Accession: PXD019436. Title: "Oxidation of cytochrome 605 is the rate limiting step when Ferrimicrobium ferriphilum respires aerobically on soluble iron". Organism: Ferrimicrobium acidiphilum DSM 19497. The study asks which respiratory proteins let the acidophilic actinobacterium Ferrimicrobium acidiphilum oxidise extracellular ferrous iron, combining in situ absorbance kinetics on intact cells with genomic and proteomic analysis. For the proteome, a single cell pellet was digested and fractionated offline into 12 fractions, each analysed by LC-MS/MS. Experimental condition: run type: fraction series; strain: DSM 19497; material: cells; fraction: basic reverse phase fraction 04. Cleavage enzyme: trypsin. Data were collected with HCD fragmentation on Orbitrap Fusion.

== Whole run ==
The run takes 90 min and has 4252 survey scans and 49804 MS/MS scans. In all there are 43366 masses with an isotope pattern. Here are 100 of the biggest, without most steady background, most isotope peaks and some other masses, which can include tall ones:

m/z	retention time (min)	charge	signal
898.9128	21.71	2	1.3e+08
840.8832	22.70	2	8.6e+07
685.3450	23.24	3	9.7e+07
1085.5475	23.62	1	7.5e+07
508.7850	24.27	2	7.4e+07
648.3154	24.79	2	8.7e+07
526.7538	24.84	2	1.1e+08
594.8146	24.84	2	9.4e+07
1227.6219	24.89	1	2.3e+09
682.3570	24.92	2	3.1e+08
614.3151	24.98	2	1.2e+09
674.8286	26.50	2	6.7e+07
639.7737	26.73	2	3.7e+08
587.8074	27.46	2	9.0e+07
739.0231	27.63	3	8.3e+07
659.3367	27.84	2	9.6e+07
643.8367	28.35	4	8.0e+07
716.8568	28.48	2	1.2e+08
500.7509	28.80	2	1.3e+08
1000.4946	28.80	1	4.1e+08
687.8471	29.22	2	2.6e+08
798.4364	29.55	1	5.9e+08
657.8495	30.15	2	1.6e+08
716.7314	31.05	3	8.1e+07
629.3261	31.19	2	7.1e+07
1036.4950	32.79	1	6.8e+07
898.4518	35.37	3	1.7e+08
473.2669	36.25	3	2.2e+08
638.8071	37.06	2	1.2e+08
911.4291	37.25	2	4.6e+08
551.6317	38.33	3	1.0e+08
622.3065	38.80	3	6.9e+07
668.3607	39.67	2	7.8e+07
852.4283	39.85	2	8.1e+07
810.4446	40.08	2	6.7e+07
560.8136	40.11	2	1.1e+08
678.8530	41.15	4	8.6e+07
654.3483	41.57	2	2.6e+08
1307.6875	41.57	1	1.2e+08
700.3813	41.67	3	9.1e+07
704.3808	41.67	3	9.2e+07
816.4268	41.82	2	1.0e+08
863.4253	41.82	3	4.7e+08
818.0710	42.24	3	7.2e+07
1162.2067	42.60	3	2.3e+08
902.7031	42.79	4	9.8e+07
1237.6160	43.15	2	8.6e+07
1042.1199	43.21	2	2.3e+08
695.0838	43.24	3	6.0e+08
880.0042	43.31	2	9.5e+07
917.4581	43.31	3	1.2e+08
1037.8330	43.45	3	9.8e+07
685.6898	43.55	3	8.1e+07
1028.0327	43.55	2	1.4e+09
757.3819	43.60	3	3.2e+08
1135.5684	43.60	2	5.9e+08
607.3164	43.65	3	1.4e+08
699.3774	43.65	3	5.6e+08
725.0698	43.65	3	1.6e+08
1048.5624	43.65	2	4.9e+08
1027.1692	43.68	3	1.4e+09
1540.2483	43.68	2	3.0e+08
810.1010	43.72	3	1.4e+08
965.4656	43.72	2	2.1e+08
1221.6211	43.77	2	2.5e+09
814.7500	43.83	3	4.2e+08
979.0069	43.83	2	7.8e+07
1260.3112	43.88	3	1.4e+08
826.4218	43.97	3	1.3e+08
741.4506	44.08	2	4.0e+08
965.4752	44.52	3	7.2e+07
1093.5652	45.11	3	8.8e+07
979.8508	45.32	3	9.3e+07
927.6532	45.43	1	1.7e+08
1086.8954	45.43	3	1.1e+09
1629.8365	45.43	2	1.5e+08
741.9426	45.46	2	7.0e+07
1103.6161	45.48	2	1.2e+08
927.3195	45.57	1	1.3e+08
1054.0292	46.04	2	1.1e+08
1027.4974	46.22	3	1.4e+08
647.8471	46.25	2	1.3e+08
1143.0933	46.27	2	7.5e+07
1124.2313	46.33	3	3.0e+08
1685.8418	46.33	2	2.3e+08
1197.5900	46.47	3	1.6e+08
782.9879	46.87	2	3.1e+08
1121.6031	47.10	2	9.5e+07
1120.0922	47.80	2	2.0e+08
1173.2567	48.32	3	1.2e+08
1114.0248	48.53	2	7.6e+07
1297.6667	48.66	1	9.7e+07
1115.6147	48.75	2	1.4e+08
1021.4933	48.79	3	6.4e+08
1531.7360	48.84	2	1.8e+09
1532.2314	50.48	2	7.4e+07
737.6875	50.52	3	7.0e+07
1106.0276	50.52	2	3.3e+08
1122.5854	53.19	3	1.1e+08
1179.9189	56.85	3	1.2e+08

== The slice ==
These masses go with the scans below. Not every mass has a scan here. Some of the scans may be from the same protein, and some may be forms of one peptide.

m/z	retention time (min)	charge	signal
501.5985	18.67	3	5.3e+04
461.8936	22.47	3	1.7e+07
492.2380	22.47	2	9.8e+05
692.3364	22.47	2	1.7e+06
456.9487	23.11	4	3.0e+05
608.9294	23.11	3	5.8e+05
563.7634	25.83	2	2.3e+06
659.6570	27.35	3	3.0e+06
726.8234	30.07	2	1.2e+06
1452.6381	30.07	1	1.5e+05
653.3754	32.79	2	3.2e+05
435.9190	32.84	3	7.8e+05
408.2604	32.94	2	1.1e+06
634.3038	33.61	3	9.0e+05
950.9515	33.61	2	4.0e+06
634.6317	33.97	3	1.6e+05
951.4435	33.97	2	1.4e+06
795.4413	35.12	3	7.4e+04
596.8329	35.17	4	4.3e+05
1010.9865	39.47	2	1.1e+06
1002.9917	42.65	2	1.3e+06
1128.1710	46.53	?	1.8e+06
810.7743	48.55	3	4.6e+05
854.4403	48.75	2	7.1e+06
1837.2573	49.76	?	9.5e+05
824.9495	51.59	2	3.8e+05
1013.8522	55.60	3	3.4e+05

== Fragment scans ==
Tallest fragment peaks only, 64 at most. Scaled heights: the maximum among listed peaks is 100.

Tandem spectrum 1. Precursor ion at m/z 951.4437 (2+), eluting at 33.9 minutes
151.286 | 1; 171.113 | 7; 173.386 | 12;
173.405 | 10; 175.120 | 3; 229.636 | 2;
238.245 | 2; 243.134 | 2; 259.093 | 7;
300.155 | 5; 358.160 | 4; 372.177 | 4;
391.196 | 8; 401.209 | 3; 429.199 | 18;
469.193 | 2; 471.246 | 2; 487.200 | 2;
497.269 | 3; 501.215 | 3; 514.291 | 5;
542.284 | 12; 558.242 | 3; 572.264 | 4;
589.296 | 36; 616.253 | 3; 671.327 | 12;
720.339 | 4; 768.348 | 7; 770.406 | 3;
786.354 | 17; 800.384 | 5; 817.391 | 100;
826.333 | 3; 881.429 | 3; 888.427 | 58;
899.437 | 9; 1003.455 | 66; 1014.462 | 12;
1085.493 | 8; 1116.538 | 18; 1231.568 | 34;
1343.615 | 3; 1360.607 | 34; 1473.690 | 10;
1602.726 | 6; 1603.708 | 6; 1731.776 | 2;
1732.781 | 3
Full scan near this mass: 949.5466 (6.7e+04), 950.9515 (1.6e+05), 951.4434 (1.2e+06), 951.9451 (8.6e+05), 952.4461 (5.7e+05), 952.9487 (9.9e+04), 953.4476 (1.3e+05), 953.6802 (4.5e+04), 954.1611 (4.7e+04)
Proposed peptide: AVEELEDLDAPMPTSQ(+0.98)R
Match probability: 95%
Other candidates: none in contention
Source protein: Glutamate decarboxylase (gadB, A0A0D8FW59)
Assigned peaks: y7 (817.391), y9 (1003.455), y8 (888.427), y5 (589.296), y12 (1360.607), y11 (1231.568), y10 (1116.538), b4 (429.199), b7 (786.354), b6 (671.327), b9 (1014.462), b5 (542.284), y13 (1473.690), b8 (899.437), b10 (1085.493), y3 (391.196), b2 (171.113), internal EE (259.093), b7-H2O (768.348), y14 (1602.726), b3 (300.155), a5 (514.291), internal EEL (372.177), internal VEE (358.160), y6 (720.339), y5-NH3 (572.264), y1 (175.120), y15 13C (1732.781), b8-H2O (881.429), internal VEEL (471.246), y15 (1731.776), internal EL (243.134)

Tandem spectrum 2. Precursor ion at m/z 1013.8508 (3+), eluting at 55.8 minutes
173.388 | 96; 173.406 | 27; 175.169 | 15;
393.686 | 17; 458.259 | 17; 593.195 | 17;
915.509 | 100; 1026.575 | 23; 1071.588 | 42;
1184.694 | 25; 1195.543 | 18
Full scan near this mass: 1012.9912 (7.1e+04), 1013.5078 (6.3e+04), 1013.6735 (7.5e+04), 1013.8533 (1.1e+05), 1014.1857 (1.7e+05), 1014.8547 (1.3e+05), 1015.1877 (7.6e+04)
Proposed peptide: ISDDYLDPLYFEPSSLLGVPGLLTC(+57.02)VR
Match probability: 60%
Other candidates: none in contention
Source protein: Circularly permuted ATP-grasp type 2 domain-containing protein (FEAC_01590, A0A0D8FZ02), if the peptide is right
Assigned peaks: y8 (915.509), y10 (1071.588), y11 (1184.694), b10 (1195.543), y8^2+ (458.259)

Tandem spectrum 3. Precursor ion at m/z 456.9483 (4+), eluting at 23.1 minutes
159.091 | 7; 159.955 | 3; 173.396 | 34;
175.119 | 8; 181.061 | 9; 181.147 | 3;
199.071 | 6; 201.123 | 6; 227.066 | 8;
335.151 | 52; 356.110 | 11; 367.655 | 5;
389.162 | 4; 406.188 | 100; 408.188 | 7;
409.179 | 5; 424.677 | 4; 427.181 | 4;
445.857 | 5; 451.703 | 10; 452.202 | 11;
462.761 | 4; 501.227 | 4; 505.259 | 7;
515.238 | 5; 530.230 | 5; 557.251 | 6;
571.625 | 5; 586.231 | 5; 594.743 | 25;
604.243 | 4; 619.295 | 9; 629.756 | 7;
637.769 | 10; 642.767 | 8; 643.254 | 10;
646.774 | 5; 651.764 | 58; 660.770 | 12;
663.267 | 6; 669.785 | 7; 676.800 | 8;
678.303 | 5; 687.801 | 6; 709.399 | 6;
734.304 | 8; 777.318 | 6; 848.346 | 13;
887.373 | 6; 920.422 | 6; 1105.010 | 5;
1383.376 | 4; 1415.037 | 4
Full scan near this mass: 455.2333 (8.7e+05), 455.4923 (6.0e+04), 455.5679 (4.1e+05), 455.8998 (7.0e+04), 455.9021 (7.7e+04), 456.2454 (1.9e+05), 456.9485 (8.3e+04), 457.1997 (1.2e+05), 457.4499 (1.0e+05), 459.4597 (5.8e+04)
Proposed peptide: EDEVASHHWDNVAC(+57.02)R
Match probability: 99%
Other candidates: none in contention
Source protein: Neutral endopeptidase (pepO, A0A0D8FS07)
Assigned peaks: y3 (406.188), b11-H2O^2+ (651.764), y2 (335.151), b10-H2O^2+ (594.743), b11^2+ (660.770), y7-H2O^2+ 13C (452.202), b3-H2O (356.110), y7-H2O^2+ (451.703), y5 (619.295), y1 (175.119), y11^2+ (676.800), b2-H2O (227.066), W immonium (159.091), y4 (505.259), y7 (920.422), b8-H2O (887.373), y3-NH3 (389.162)

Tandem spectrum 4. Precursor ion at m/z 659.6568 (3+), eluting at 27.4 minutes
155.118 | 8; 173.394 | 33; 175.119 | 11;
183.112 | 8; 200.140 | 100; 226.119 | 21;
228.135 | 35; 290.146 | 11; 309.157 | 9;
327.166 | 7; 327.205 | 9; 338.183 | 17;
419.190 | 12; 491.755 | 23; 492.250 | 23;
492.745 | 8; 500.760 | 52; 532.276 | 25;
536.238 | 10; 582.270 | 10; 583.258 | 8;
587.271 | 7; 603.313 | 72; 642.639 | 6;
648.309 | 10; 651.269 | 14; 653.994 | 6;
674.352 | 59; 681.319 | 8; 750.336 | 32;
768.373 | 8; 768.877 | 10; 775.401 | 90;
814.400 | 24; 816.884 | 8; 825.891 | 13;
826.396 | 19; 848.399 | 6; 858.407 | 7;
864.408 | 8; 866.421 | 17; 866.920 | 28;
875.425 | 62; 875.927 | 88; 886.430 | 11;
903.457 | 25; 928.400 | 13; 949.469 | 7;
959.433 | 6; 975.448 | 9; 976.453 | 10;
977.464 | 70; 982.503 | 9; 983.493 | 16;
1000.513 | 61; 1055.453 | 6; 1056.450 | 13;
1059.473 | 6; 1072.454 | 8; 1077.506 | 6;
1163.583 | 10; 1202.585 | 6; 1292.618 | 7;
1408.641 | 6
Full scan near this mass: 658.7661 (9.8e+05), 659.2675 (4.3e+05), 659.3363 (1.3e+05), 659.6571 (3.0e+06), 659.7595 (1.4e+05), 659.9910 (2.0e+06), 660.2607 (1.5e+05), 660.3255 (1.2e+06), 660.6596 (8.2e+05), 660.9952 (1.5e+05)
Proposed peptide: NIVDKDEYPQTAAIEDR
Match probability: 99%
Other candidates: none in contention
Source protein: Glutamate decarboxylase (gadB, A0A0D8FW59)
Assigned peaks: a2 (200.140), y7 (775.401), y15^2+ 13C (875.927), y5 (603.313), b8 (977.464), y15^2+ (875.425), y9 (1000.513), y6 (674.352), y9^2+ (500.760), b2 (228.135), y15-NH3^2+ (866.920), y4 (532.276), y8 (903.457), b7 (814.400), y9-NH3^2+ (492.250), y9-H2O^2+ (491.755), internal PQ (226.119), y14^2+ 13C (826.396), y15-H2O^2+ (866.421), y9-NH3 (983.493), y14^2+ (825.891), y3 (419.190), y2 (290.146), y1 (175.119), y8-NH3 (886.430), y10 (1163.583), y13^2+ 13C (768.877), internal KDEY (536.238), internal PQT-H2O (309.157), y9-H2O (982.503), b3 (327.205), y14-H2O^2+ (816.884), y13^2+ (768.373), internal PQT (327.166), a8 (949.469), y11 (1292.618), b10 (1202.585), precursor-NH3^3+ (653.994)

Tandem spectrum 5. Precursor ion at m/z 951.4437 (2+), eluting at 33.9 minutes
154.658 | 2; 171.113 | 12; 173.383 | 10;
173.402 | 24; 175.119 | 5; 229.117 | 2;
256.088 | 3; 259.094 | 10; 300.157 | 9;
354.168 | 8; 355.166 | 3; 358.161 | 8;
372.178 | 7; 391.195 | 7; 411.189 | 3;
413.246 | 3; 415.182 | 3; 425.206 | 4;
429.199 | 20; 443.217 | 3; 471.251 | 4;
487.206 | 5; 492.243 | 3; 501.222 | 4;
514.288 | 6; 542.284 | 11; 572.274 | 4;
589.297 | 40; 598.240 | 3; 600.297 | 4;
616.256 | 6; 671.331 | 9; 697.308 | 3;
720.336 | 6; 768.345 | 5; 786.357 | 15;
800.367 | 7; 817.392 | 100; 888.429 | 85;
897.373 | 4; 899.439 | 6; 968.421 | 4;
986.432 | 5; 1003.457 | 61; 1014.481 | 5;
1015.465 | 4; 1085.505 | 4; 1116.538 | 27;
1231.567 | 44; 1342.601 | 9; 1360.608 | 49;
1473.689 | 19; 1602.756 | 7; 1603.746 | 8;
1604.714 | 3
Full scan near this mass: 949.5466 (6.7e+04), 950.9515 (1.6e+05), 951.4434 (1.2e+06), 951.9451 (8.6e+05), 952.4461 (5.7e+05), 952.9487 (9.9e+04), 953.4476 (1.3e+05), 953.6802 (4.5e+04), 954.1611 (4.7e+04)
The same precursor as scan 1 and at about the same time. The peaks in common include scan 1's y6, y7, y8, y9, y10, y11, y12 and y13.
Proposed peptide: AVEELEDLDAPMPTSQ(+0.98)R
Match probability: 99%
Other candidates: none in contention
Source protein: Glutamate decarboxylase (gadB, A0A0D8FW59)
Assigned peaks: y7 (817.392), y8 (888.429), y9 (1003.457), y12 (1360.608), y11 (1231.567), y5 (589.297), y10 (1116.538), b4 (429.199), y13 (1473.689), b7 (786.357), b2 (171.113), b5 (542.284), internal EE (259.094), b3 (300.157), b6 (671.331), y12-H2O (1342.601), internal EEL-H2O (354.168), internal VEE (358.161), y3 (391.195), internal EEL (372.178), y7-NH3 (800.367), y6 (720.336), a5 (514.288), b8 (899.439), y1 (175.119), b7-H2O (768.345), internal ELED (487.206), y9-NH3 (986.432), internal EELE (501.222), y5-NH3 (572.274), b10 (1085.505), b4-H2O (411.189), internal DLDA (415.182), y4 (492.243), internal VE (229.117)

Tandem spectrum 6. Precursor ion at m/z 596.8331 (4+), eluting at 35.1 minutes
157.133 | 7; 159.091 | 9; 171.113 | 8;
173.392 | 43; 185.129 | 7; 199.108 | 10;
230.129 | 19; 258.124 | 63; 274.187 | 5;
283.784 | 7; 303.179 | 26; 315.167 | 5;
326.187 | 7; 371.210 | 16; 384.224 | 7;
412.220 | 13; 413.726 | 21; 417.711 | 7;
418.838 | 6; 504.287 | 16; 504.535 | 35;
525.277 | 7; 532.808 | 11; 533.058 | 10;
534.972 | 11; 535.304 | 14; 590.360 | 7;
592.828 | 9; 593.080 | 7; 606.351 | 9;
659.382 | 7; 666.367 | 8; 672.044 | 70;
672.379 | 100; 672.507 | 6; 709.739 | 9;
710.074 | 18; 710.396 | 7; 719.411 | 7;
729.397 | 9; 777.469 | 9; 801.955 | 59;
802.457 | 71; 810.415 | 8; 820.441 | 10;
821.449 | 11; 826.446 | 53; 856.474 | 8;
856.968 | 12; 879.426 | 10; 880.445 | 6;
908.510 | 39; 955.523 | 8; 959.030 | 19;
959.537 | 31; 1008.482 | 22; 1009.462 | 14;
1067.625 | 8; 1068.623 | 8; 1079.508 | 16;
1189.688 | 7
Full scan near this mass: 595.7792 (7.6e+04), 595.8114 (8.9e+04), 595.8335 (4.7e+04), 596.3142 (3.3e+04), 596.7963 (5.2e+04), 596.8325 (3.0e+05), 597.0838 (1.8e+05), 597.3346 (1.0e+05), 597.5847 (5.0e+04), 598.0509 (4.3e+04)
Proposed peptide: WALPTGGVPSTHILKPPITDQR
Match probability: 90%
Other candidates: none in contention
Source protein: Serine/threonine-protein kinase HipA (hipA, A0A0D8FQF1)
Assigned peaks: y19^3+ 13C (672.379), y14^2+ 13C (802.457), y19^3+ (672.044), b2 (258.124), y14^2+ (801.955), y7 (826.446), y17^2+ (908.510), y19^4+ 13C (504.535), y18^2+ 13C (959.537), y2 (303.179), y7^2+ (413.726), y18^2+ (959.030), a2 (230.129), y20^3+ 13C (710.074), y19^4+ (504.287), b3 (371.210), y14^3+ 13C (535.304), internal PTGGV (412.220), y14^3+ (534.972), internal PT (199.108), W immonium (159.091), y20^3+ (709.739), y6 (729.397), internal PT-CO (171.113), y9 13C (1068.623), y9 (1067.625), internal AL-CO (157.133), y11^2+ (659.382), internal AL (185.129), internal TGGV (315.167)

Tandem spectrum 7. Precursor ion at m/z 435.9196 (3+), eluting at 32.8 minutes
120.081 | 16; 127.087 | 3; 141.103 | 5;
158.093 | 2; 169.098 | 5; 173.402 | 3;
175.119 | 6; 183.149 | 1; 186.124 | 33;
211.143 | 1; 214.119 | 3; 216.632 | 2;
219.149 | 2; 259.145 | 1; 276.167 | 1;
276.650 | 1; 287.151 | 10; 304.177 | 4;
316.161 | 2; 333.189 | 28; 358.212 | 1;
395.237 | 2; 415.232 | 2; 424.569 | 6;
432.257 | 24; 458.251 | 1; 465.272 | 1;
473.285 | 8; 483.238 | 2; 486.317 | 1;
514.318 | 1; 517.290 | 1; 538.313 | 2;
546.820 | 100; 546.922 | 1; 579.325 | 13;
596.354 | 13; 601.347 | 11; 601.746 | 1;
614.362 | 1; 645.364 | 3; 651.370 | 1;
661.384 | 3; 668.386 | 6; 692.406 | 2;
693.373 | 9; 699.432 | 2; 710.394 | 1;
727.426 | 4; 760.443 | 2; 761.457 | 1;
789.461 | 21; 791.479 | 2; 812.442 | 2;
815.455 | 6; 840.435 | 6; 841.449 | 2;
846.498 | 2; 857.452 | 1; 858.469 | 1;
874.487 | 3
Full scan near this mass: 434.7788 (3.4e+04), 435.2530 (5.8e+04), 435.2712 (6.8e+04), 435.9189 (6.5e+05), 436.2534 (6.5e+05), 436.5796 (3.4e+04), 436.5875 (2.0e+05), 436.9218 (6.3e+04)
Proposed peptide: NVFRPIFVGTR
Match probability: 99%
Other candidates: none in contention
Source protein: Molybdate ABC transporter periplasmic substrate-binding protein (FEAC_29540, A0A0D8FQA8)
Assigned peaks: y9^2+ (546.820), a2 (186.124), y3 (333.189), y4 (432.257), y7 (789.461), F immonium (120.081), y10^2+ (596.354), y5 (579.325), y8^2+ (473.285), y1 (175.119), internal FR (304.177), b6 (727.426), b2 (214.119), b7 (874.487), y4-NH3 (415.232), a7 (846.498), y4^2+ (216.632), y3-NH3 (316.161), y1-NH3 (158.093), a6 (699.432), y7^2+ (395.237), y6 (692.406), internal PI-CO (183.149), y2 (276.167), b6-NH3 (710.394), internal PIF (358.212), b4 (517.290), b4^2+ (259.145), internal FRPI (514.318), internal PI (211.143)

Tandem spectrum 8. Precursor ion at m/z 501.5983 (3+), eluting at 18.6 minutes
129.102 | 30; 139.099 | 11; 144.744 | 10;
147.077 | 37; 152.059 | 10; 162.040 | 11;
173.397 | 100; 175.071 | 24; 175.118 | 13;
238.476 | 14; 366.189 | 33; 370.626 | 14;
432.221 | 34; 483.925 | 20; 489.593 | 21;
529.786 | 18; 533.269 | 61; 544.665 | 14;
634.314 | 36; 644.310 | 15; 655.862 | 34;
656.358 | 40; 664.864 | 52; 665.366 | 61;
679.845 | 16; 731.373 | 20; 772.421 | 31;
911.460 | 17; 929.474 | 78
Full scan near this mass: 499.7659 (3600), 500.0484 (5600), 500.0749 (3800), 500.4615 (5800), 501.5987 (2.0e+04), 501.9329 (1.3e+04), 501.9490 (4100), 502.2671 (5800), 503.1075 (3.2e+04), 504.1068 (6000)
Proposed peptide: SSGTLKPTPTTAADR
Match probability: 99%
Other candidates: none in contention
Source protein: Uncharacterized protein (FEAC_08730, A0A0D8FWT2)
Assigned peaks: y9 (929.474), y13^2+ 13C (665.366), y5 (533.269), y13^2+ (664.864), y13-H2O^2+ 13C (656.358), a2 (147.077), y6 (634.314), y13-H2O^2+ (655.862), y4 (432.221), y7^2+ (366.189), b8 (772.421), b2 (175.071), y7 (731.373), y9-H2O (911.460), y1 (175.118)

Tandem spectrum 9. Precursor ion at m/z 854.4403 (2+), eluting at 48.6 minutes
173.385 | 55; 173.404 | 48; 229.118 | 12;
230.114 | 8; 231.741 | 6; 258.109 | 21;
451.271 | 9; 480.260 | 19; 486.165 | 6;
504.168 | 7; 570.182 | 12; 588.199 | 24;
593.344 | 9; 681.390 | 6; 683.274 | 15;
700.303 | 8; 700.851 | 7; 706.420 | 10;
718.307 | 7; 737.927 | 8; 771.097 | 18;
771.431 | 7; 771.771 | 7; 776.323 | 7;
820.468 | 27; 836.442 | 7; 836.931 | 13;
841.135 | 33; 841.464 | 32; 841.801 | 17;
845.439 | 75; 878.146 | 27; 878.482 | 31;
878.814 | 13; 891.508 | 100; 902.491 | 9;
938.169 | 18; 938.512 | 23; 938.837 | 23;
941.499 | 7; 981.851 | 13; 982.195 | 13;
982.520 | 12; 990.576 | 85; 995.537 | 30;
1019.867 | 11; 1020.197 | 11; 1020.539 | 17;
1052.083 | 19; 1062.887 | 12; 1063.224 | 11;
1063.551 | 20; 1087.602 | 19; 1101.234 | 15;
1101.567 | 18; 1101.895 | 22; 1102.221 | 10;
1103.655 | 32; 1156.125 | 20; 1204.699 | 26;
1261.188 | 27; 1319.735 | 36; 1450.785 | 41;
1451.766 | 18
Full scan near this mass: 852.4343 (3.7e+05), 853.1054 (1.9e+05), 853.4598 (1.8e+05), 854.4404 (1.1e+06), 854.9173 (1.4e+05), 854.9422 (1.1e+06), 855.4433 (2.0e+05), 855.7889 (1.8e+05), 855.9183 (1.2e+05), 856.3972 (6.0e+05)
Proposed peptide: QQ(+0.98)MDTLVANLLAAYR
Match probability: 60%
Other candidates: Q(+0.98)QMDTLVANLLAAYR 40%
These differ only in where the modification sits.
Source protein: Neutral endopeptidase (pepO, A0A0D8FS07)
Assigned peaks for the leading candidate: y8 (891.508), y9 (990.576), precursor-H2O^2+ (845.439), y13 (1450.785), y12 (1319.735), y10 (1103.655), y7 (820.468), y11 (1204.699), b5-NH3 (588.199), b2 (258.109), y4 (480.260), y6 (706.420), y5 (593.344), a2 (230.114), b6-H2O (700.303), b6 (718.307), b4 (504.168), b4-H2O (486.165)

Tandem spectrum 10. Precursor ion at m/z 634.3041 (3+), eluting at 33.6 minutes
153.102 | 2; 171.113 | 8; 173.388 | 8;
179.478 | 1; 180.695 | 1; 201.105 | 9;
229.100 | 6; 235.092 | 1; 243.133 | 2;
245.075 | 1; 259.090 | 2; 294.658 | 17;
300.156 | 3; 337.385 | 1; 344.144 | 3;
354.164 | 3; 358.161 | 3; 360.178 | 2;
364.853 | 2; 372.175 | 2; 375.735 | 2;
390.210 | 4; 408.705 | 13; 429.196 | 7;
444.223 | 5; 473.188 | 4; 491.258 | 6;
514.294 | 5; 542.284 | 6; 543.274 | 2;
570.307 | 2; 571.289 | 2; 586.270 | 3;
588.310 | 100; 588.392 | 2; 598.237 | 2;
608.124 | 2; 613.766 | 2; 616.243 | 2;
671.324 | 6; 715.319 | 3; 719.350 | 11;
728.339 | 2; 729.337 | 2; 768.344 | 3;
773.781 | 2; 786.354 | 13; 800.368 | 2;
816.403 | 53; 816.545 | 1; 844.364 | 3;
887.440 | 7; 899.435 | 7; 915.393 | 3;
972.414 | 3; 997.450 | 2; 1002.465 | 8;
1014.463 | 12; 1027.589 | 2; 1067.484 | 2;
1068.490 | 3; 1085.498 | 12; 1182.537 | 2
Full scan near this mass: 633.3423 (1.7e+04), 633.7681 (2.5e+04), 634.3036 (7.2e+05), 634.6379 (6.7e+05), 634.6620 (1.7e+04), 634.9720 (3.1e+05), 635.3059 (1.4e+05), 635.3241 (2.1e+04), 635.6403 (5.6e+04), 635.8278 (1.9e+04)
Against scan 1, this peptide measures about 0.98 Da lighter. Recurring here: that scan's b3, b4, b5, b6, b7, b8, b9 and b10. Moved by the same mass: scan 1's y3 to 390.210, y5 to 588.310, y6 to 719.350, y7 to 816.403, y8 to 887.440.
Proposed peptide: AVEELEDLDAPMPTSQR
Match probability: 99%
Other candidates: none in contention
Source protein: Glutamate decarboxylase (gadB, A0A0D8FW59)
Assigned peaks: y5 (588.310), y7 (816.403), y5^2+ (294.658), y7^2+ (408.705), b7 (786.354), b9 (1014.463), b10 (1085.498), y6 (719.350), internal PM-CO (201.105), y9 (1002.465), b2 (171.113), b8 (899.435), y8 (887.440), b4 (429.196), internal PM (229.100), b6 (671.324), b5 (542.284), y4 (491.258), y8^2+ (444.223), y3 (390.210), internal EDLD (473.188), b3 (300.156), internal VEE (358.161), b7-H2O (768.344), internal DLD (344.144), internal EEL-H2O (354.164), b10-H2O (1067.484), internal EEL (372.175), y6^2+ (360.178), y13-NH3^2+ (728.339), b2-H2O (153.102), internal EE (259.090), internal EL (243.133), internal ED (245.075)

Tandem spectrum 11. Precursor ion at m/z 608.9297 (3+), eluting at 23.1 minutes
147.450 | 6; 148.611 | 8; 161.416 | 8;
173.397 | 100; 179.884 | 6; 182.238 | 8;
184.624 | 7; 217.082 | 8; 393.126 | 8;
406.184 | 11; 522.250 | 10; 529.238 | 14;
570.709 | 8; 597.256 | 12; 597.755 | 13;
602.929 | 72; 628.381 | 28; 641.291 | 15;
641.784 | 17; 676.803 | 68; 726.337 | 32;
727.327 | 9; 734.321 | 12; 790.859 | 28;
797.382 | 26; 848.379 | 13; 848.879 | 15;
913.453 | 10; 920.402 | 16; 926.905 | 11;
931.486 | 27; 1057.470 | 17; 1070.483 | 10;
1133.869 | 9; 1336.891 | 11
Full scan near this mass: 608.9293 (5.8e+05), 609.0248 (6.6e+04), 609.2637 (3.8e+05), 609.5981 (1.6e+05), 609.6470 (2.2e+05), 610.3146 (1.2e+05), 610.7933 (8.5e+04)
Same neutral mass as scan 3, in a different charge state and at about the same time. Shared peaks include that scan's y3, y7 and y11^2+.
Proposed peptide: EDEVASHHWDNVAC(+57.02)R
Match probability: 99%
Other candidates: none in contention
Source protein: Neutral endopeptidase (pepO, A0A0D8FS07)
Assigned peaks: precursor-H2O^3+ (602.929), y11^2+ (676.803), y12^2+ (726.337), y13^2+ (790.859), y8 (1057.470), y7 (920.402), y14^2+ 13C (848.879), y10^2+ (641.291), y8^2+ (529.238), y14^2+ (848.379), y9^2+ (597.755), y6 (734.321), y3 (406.184), a2 (217.082)

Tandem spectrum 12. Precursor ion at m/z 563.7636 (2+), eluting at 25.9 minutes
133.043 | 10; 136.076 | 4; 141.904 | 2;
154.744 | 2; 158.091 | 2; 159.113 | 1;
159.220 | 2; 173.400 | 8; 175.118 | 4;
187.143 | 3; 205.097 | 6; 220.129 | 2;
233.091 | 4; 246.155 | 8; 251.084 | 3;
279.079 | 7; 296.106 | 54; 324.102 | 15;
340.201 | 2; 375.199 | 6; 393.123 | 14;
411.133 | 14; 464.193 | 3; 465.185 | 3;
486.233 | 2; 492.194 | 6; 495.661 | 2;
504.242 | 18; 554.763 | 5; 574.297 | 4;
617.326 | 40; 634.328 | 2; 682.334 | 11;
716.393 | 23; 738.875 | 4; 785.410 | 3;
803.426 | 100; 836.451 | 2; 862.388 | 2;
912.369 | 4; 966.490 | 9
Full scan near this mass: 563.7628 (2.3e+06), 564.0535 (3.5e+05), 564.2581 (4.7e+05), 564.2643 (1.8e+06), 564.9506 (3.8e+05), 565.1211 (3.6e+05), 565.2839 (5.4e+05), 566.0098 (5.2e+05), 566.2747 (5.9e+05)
Proposed peptide: C(+57.02)YSVIEEAR
Match probability: 99%
Other candidates: none in contention
Source protein: Glutamine-dependent NAD(+) synthetase (nadE, A0A0D8FV23)
Assigned peaks: y7 (803.426), a2 (296.106), y5 (617.326), y6 (716.393), y4 (504.242), b2 (324.102), b3-H2O (393.123), b3 (411.133), a1 (133.043), y8 (966.490), y2 (246.155), y3 (375.199), b4-H2O (492.194), precursor-H2O^2+ (554.763), y1 (175.118), Y immonium (136.076), y7-H2O (785.410), y4-H2O (486.233), y1-NH3 (158.091)

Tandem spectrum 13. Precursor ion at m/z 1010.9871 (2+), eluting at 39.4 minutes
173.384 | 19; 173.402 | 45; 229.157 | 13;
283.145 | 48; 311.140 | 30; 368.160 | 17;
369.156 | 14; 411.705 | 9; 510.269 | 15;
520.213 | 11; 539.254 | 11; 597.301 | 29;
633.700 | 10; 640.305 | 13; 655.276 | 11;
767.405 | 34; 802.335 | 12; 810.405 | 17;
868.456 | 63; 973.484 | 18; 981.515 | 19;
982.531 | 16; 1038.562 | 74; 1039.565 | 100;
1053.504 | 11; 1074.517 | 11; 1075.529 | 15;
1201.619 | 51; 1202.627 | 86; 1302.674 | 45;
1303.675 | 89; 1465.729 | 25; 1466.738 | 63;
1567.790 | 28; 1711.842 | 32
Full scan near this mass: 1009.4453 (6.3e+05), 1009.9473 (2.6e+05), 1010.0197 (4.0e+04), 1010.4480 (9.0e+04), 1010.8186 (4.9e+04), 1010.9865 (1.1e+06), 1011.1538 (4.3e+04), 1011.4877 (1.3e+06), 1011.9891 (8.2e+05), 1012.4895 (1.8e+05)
Proposed peptide: unknown

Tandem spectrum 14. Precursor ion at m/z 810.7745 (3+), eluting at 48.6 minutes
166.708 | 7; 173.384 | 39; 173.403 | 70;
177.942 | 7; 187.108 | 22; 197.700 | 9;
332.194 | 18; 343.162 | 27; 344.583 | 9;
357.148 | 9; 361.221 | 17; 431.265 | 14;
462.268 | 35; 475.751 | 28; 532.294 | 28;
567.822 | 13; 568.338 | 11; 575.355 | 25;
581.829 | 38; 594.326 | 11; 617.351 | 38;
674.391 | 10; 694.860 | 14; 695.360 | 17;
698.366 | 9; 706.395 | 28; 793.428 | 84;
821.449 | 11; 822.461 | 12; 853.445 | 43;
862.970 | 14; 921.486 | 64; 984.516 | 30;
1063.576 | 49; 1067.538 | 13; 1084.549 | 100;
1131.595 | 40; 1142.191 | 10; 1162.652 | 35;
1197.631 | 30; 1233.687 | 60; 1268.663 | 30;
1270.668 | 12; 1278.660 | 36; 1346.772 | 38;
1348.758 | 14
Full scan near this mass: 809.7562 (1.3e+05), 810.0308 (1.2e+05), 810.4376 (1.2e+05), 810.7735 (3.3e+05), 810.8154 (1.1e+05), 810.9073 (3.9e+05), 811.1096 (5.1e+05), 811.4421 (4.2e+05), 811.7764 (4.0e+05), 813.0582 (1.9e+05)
Proposed peptide: VRPIEEEPLVALYQSMLTSVR
Match probability: 99%
Other candidates: none in contention
Source protein: DNA-binding transcriptional regulator EnvR (FEAC_11760, A0A0D8FUU7)
Assigned peaks: y9 (1084.549), y7 (793.428), y8 (921.486), b11 (1233.687), b9 (1063.576), b7 (853.445), b11^2+ (617.351), b12 (1346.772), b10^2+ (581.829), y4 (462.268), b10 (1162.652), y11 (1268.663), y10 (1197.631), b8^2+ (475.751), y6 (706.395), b9^2+ (532.294), y5 (575.355), internal SV (187.108), y3 (361.221), b15^2+ (862.970)

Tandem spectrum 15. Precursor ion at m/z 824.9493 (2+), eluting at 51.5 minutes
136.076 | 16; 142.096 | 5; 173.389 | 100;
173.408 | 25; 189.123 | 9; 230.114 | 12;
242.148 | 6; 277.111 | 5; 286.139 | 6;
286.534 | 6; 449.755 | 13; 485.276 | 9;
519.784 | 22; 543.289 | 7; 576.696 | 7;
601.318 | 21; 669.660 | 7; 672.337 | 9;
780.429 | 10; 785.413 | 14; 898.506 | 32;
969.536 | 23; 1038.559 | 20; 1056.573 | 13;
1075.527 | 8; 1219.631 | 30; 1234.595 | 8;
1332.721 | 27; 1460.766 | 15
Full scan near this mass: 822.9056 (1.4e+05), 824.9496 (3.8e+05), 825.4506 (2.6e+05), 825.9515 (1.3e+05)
Proposed peptide: RSDALELIASYLQVA
Match probability: 99%
Other candidates: none in contention
Source protein: NADPH-dependent 7-cyano-7-deazaguanine reductase (queF, A0A0D8FRC6)
Assigned peaks: b8 (898.506), b11 (1219.631), b12 (1332.721), b9 (969.536), b10-H2O^2+ (519.784), b11-H2O^2+ (601.318), b10-H2O (1038.559), Y immonium (136.076), b13 (1460.766), b7 (785.413), b10 (1056.573), b8^2+ (449.755), b14^2+ (780.429), y2 (189.123), b9^2+ (485.276), b6 (672.337), b5 (543.289), internal LQ (242.148)

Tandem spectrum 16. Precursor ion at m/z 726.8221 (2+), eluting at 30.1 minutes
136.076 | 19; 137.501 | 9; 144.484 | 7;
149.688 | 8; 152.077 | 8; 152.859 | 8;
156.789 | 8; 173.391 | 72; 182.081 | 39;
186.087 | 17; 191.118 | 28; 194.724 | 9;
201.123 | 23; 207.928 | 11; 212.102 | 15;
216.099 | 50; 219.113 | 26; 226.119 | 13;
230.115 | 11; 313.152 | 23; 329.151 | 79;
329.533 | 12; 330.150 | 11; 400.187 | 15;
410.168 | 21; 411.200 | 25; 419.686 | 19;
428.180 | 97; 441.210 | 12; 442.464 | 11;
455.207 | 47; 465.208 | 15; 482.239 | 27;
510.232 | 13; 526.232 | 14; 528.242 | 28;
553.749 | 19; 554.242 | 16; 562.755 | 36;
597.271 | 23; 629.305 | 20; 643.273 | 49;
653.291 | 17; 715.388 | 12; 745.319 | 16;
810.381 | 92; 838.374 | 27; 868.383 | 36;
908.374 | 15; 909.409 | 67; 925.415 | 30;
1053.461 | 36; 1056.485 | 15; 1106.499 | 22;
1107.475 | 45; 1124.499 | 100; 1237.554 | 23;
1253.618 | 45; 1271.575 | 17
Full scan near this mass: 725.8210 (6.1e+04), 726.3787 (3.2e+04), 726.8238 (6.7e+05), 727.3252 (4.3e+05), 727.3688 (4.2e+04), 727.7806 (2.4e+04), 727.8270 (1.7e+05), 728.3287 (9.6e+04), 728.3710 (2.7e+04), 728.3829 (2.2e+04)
Proposed peptide: TNPNTDPQGQAFY
Match probability: 99%
Other candidates: none in contention
Source protein: Molybdate ABC transporter periplasmic substrate-binding protein (FEAC_29540, A0A0D8FQA8)
Assigned peaks: b11 (1124.499), internal PNTD (428.180), y7 (810.381), y2 (329.151), b2 (216.099), b6 (643.273), b11-NH3 (1107.475), y1 (182.081), b8 (868.383), b10 (1053.461), b9 (925.415), internal AF-CO (191.118), b5 (528.242), internal PQGQA (482.239), internal AF (219.113), internal PQGQ (411.200), b3 (313.152), y11 (1237.554), b11-H2O (1106.499), b4-NH3 (410.168), internal PQGQAF (629.305), Y immonium (136.076), internal QG (186.087), internal PNTDPQ (653.291), b12 (1271.575), y3 (400.187), b9-NH3 (908.374), internal NP (212.102), b5-H2O (510.232), internal PQ (226.119)

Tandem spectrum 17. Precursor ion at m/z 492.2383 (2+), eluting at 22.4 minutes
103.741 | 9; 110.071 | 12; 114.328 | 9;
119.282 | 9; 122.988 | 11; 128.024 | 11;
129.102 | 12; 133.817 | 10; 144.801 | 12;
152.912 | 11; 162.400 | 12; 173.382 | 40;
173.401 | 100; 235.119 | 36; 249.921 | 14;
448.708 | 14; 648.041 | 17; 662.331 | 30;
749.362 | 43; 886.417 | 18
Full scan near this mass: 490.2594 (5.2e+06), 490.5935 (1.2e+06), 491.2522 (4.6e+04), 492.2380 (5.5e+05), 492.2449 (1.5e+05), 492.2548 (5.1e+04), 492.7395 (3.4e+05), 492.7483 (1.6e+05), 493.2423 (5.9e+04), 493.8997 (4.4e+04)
Proposed peptide: PHSPNEFR
Match probability: 80%
Other candidates: none in contention
Source protein: Neutral endopeptidase (pepO, A0A0D8FS07), if the peptide is right
Assigned peaks: y6 (749.362), b2 (235.119), y5 (662.331), y7 (886.417), H immonium (110.071)

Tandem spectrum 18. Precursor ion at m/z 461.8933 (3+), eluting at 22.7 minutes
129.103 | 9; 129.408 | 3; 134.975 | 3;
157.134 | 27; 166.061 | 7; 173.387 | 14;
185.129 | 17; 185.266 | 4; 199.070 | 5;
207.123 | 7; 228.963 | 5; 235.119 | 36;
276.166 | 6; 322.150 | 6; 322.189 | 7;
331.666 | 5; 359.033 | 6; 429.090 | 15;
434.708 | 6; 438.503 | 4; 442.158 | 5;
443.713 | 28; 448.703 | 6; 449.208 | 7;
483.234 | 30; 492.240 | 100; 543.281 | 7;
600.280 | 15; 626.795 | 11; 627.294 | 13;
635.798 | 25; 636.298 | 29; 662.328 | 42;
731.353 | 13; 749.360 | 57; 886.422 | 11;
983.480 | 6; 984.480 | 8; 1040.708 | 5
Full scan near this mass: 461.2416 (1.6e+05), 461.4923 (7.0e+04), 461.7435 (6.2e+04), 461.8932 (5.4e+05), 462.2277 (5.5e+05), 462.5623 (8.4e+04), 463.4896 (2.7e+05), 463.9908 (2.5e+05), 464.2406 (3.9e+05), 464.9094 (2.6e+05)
Proposed peptide: LATDPHSPNEFR
Match probability: 99%
Other candidates: none in contention
Source protein: Neutral endopeptidase (pepO, A0A0D8FS07)
Assigned peaks: y8^2+ (492.240), y6 (749.360), y5 (662.328), internal PH (235.119), y8-H2O^2+ (483.234), y11^2+ 13C (636.298), y7^2+ (443.713), a2 (157.134), y11^2+ (635.798), b2 (185.129), y10^2+ (600.280), y6-H2O (731.353), y11-H2O^2+ 13C (627.294), y7 (886.422), y11-H2O^2+ (626.795), internal PH-CO (207.123), y2 (322.189), y7-H2O^2+ (434.708), y8 (983.480), internal PHS (322.150), y5^2+ (331.666)

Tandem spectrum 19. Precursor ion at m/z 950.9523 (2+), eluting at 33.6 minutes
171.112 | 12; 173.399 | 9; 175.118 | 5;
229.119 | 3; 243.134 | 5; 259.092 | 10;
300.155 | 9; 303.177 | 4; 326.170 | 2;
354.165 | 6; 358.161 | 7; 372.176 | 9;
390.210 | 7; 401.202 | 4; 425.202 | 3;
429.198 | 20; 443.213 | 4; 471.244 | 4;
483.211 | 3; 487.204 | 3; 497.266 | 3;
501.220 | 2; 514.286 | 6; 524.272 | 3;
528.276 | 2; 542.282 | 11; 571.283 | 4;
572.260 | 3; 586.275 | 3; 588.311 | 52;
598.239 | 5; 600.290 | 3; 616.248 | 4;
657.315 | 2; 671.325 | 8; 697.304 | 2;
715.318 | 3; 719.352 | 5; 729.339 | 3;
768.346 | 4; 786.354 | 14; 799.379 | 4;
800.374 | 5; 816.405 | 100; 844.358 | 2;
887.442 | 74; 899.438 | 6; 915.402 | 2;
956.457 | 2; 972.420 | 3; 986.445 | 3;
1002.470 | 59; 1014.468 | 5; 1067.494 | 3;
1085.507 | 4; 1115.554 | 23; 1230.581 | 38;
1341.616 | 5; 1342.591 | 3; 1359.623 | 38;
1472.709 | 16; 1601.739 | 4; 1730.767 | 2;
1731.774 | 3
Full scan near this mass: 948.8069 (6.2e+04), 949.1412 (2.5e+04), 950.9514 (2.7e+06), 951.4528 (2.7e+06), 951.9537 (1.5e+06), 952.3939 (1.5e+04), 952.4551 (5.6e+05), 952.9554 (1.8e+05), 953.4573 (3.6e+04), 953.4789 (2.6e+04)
The same neutral mass as scan 10, at another charge and at about the same time. The peaks in common include scan 10's b9, b10, y3, y5, y6, y7, y8 and y9.
Proposed peptide: AVEELEDLDAPMPTSQR
Match probability: 99%
Other candidates: none in contention
Source protein: Glutamate decarboxylase (gadB, A0A0D8FW59)
Assigned peaks: y7 (816.405), y8 (887.442), y9 (1002.470), y5 (588.311), y11 (1230.581), y12 (1359.623), y10 (1115.554), b4 (429.198), y13 (1472.709), b7 (786.354), b2 (171.112), b5 (542.282), internal EE (259.092), b3 (300.155), internal EEL (372.176), b6 (671.325), internal VEE (358.161), y3 (390.210), internal EEL-H2O (354.165), a5 (514.286), b8 (899.438), b9 (1014.468), y1 (175.118), y12-H2O (1341.616), y6 (719.352), internal EL (243.134), y14 (1601.739), b7-H2O (768.346), y2 (303.177), y7-NH3 (799.379), y5-NH3 (571.283), a4 (401.202), internal VEEL (471.244), b10 (1085.507), y12-NH3 (1342.591), b5-H2O (524.272), internal ELED (487.204), internal VE (229.119), b10-H2O (1067.494), internal EELE (501.220)

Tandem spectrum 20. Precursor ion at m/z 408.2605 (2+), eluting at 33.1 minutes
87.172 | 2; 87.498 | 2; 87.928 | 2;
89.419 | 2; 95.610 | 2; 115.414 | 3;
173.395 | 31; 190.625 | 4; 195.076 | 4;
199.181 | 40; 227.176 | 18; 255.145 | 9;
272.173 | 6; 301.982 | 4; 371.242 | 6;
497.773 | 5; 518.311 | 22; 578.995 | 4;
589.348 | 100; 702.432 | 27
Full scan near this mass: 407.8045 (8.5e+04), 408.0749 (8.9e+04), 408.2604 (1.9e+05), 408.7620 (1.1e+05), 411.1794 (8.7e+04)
Proposed peptide: ILAFVPR
Match probability: 99%
Other candidates: none in contention
Source protein: Uncharacterized protein (FEAC_11770, A0A0D8FVA4)
Assigned peaks: y5 (589.348), a2 (199.181), y6 (702.432), y4 (518.311), b2 (227.176), y2-NH3 (255.145), y2 (272.173), y3 (371.242)

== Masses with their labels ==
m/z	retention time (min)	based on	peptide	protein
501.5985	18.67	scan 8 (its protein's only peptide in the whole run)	SSGTLKPTPTTAADR	Uncharacterized protein (A0A0D8FWT2) (rests on one peptide)
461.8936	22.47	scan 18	LATDPHSPNEFR	pepO
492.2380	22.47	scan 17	PHSPNEFR (uncertain)	pepO, if the peptide is right
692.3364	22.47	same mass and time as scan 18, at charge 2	LATDPHSPNEFR	pepO
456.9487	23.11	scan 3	EDEVASHHWDNVAC(+57.02)R	pepO
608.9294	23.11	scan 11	EDEVASHHWDNVAC(+57.02)R	pepO
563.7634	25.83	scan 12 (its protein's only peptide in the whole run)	C(+57.02)YSVIEEAR	nadE (rests on one peptide)
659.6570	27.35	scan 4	NIVDKDEYPQTAAIEDR	gadB
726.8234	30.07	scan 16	TNPNTDPQGQAFY	Molybdate ABC transporter periplasmic substrate-binding protein (A0A0D8FQA8)
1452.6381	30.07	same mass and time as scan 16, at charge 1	TNPNTDPQGQAFY	Molybdate ABC transporter periplasmic substrate-binding protein (A0A0D8FQA8)
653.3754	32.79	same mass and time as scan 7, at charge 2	NVFRPIFVGTR	Molybdate ABC transporter periplasmic substrate-binding protein (A0A0D8FQA8)
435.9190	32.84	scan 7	NVFRPIFVGTR	Molybdate ABC transporter periplasmic substrate-binding protein (A0A0D8FQA8)
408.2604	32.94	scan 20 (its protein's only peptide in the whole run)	ILAFVPR	Uncharacterized protein (A0A0D8FVA4) (rests on one peptide)
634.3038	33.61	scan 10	AVEELEDLDAPMPTSQR	gadB
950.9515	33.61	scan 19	AVEELEDLDAPMPTSQR	gadB
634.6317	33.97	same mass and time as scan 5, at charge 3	AVEELEDLDAPMPTSQ(+0.98)R	gadB
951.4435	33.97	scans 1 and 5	AVEELEDLDAPMPTSQ(+0.98)R	gadB
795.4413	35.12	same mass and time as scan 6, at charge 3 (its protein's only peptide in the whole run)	WALPTGGVPSTHILKPPITDQR	hipA (rests on one peptide)
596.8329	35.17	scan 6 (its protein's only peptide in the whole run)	WALPTGGVPSTHILKPPITDQR	hipA (rests on one peptide)
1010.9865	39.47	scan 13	unknown	-
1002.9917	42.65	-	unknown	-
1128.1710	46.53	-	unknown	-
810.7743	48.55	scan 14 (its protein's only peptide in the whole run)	VRPIEEEPLVALYQSMLTSVR	DNA-binding transcriptional regulator EnvR (A0A0D8FUU7) (rests on one peptide)
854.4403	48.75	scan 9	QQ(+0.98)MDTLVANLLAAYR (site uncertain)	pepO
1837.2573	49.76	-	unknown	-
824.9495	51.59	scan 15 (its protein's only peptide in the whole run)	RSDALELIASYLQVA	queF (rests on one peptide)
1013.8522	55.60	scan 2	ISDDYLDPLYFEPSSLLGVPGLLTC(+57.02)VR (uncertain)	Circularly permuted ATP-grasp type 2 domain-containing protein (A0A0D8FZ02), if the peptide is right

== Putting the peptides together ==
- Scans 1, 4, 5, 10 and 19: 2 peptides of Glutamate decarboxylase (gadB, A0A0D8FW59). These scans cover residues 87-103 and 444-460 of its 466 residues.
- Scans 3, 9, 11 and 18: 3 peptides of Neutral endopeptidase (pepO, A0A0D8FS07). These scans cover residues 199-213, 352-366 and 610-621 of its 655 residues. Scan 17 may belong here too.
- Scans 7 and 16: 2 peptides of Molybdate ABC transporter periplasmic substrate-binding protein (FEAC_29540, A0A0D8FQA8). These scans cover residues 143-155 and 290-300 of its 309 residues.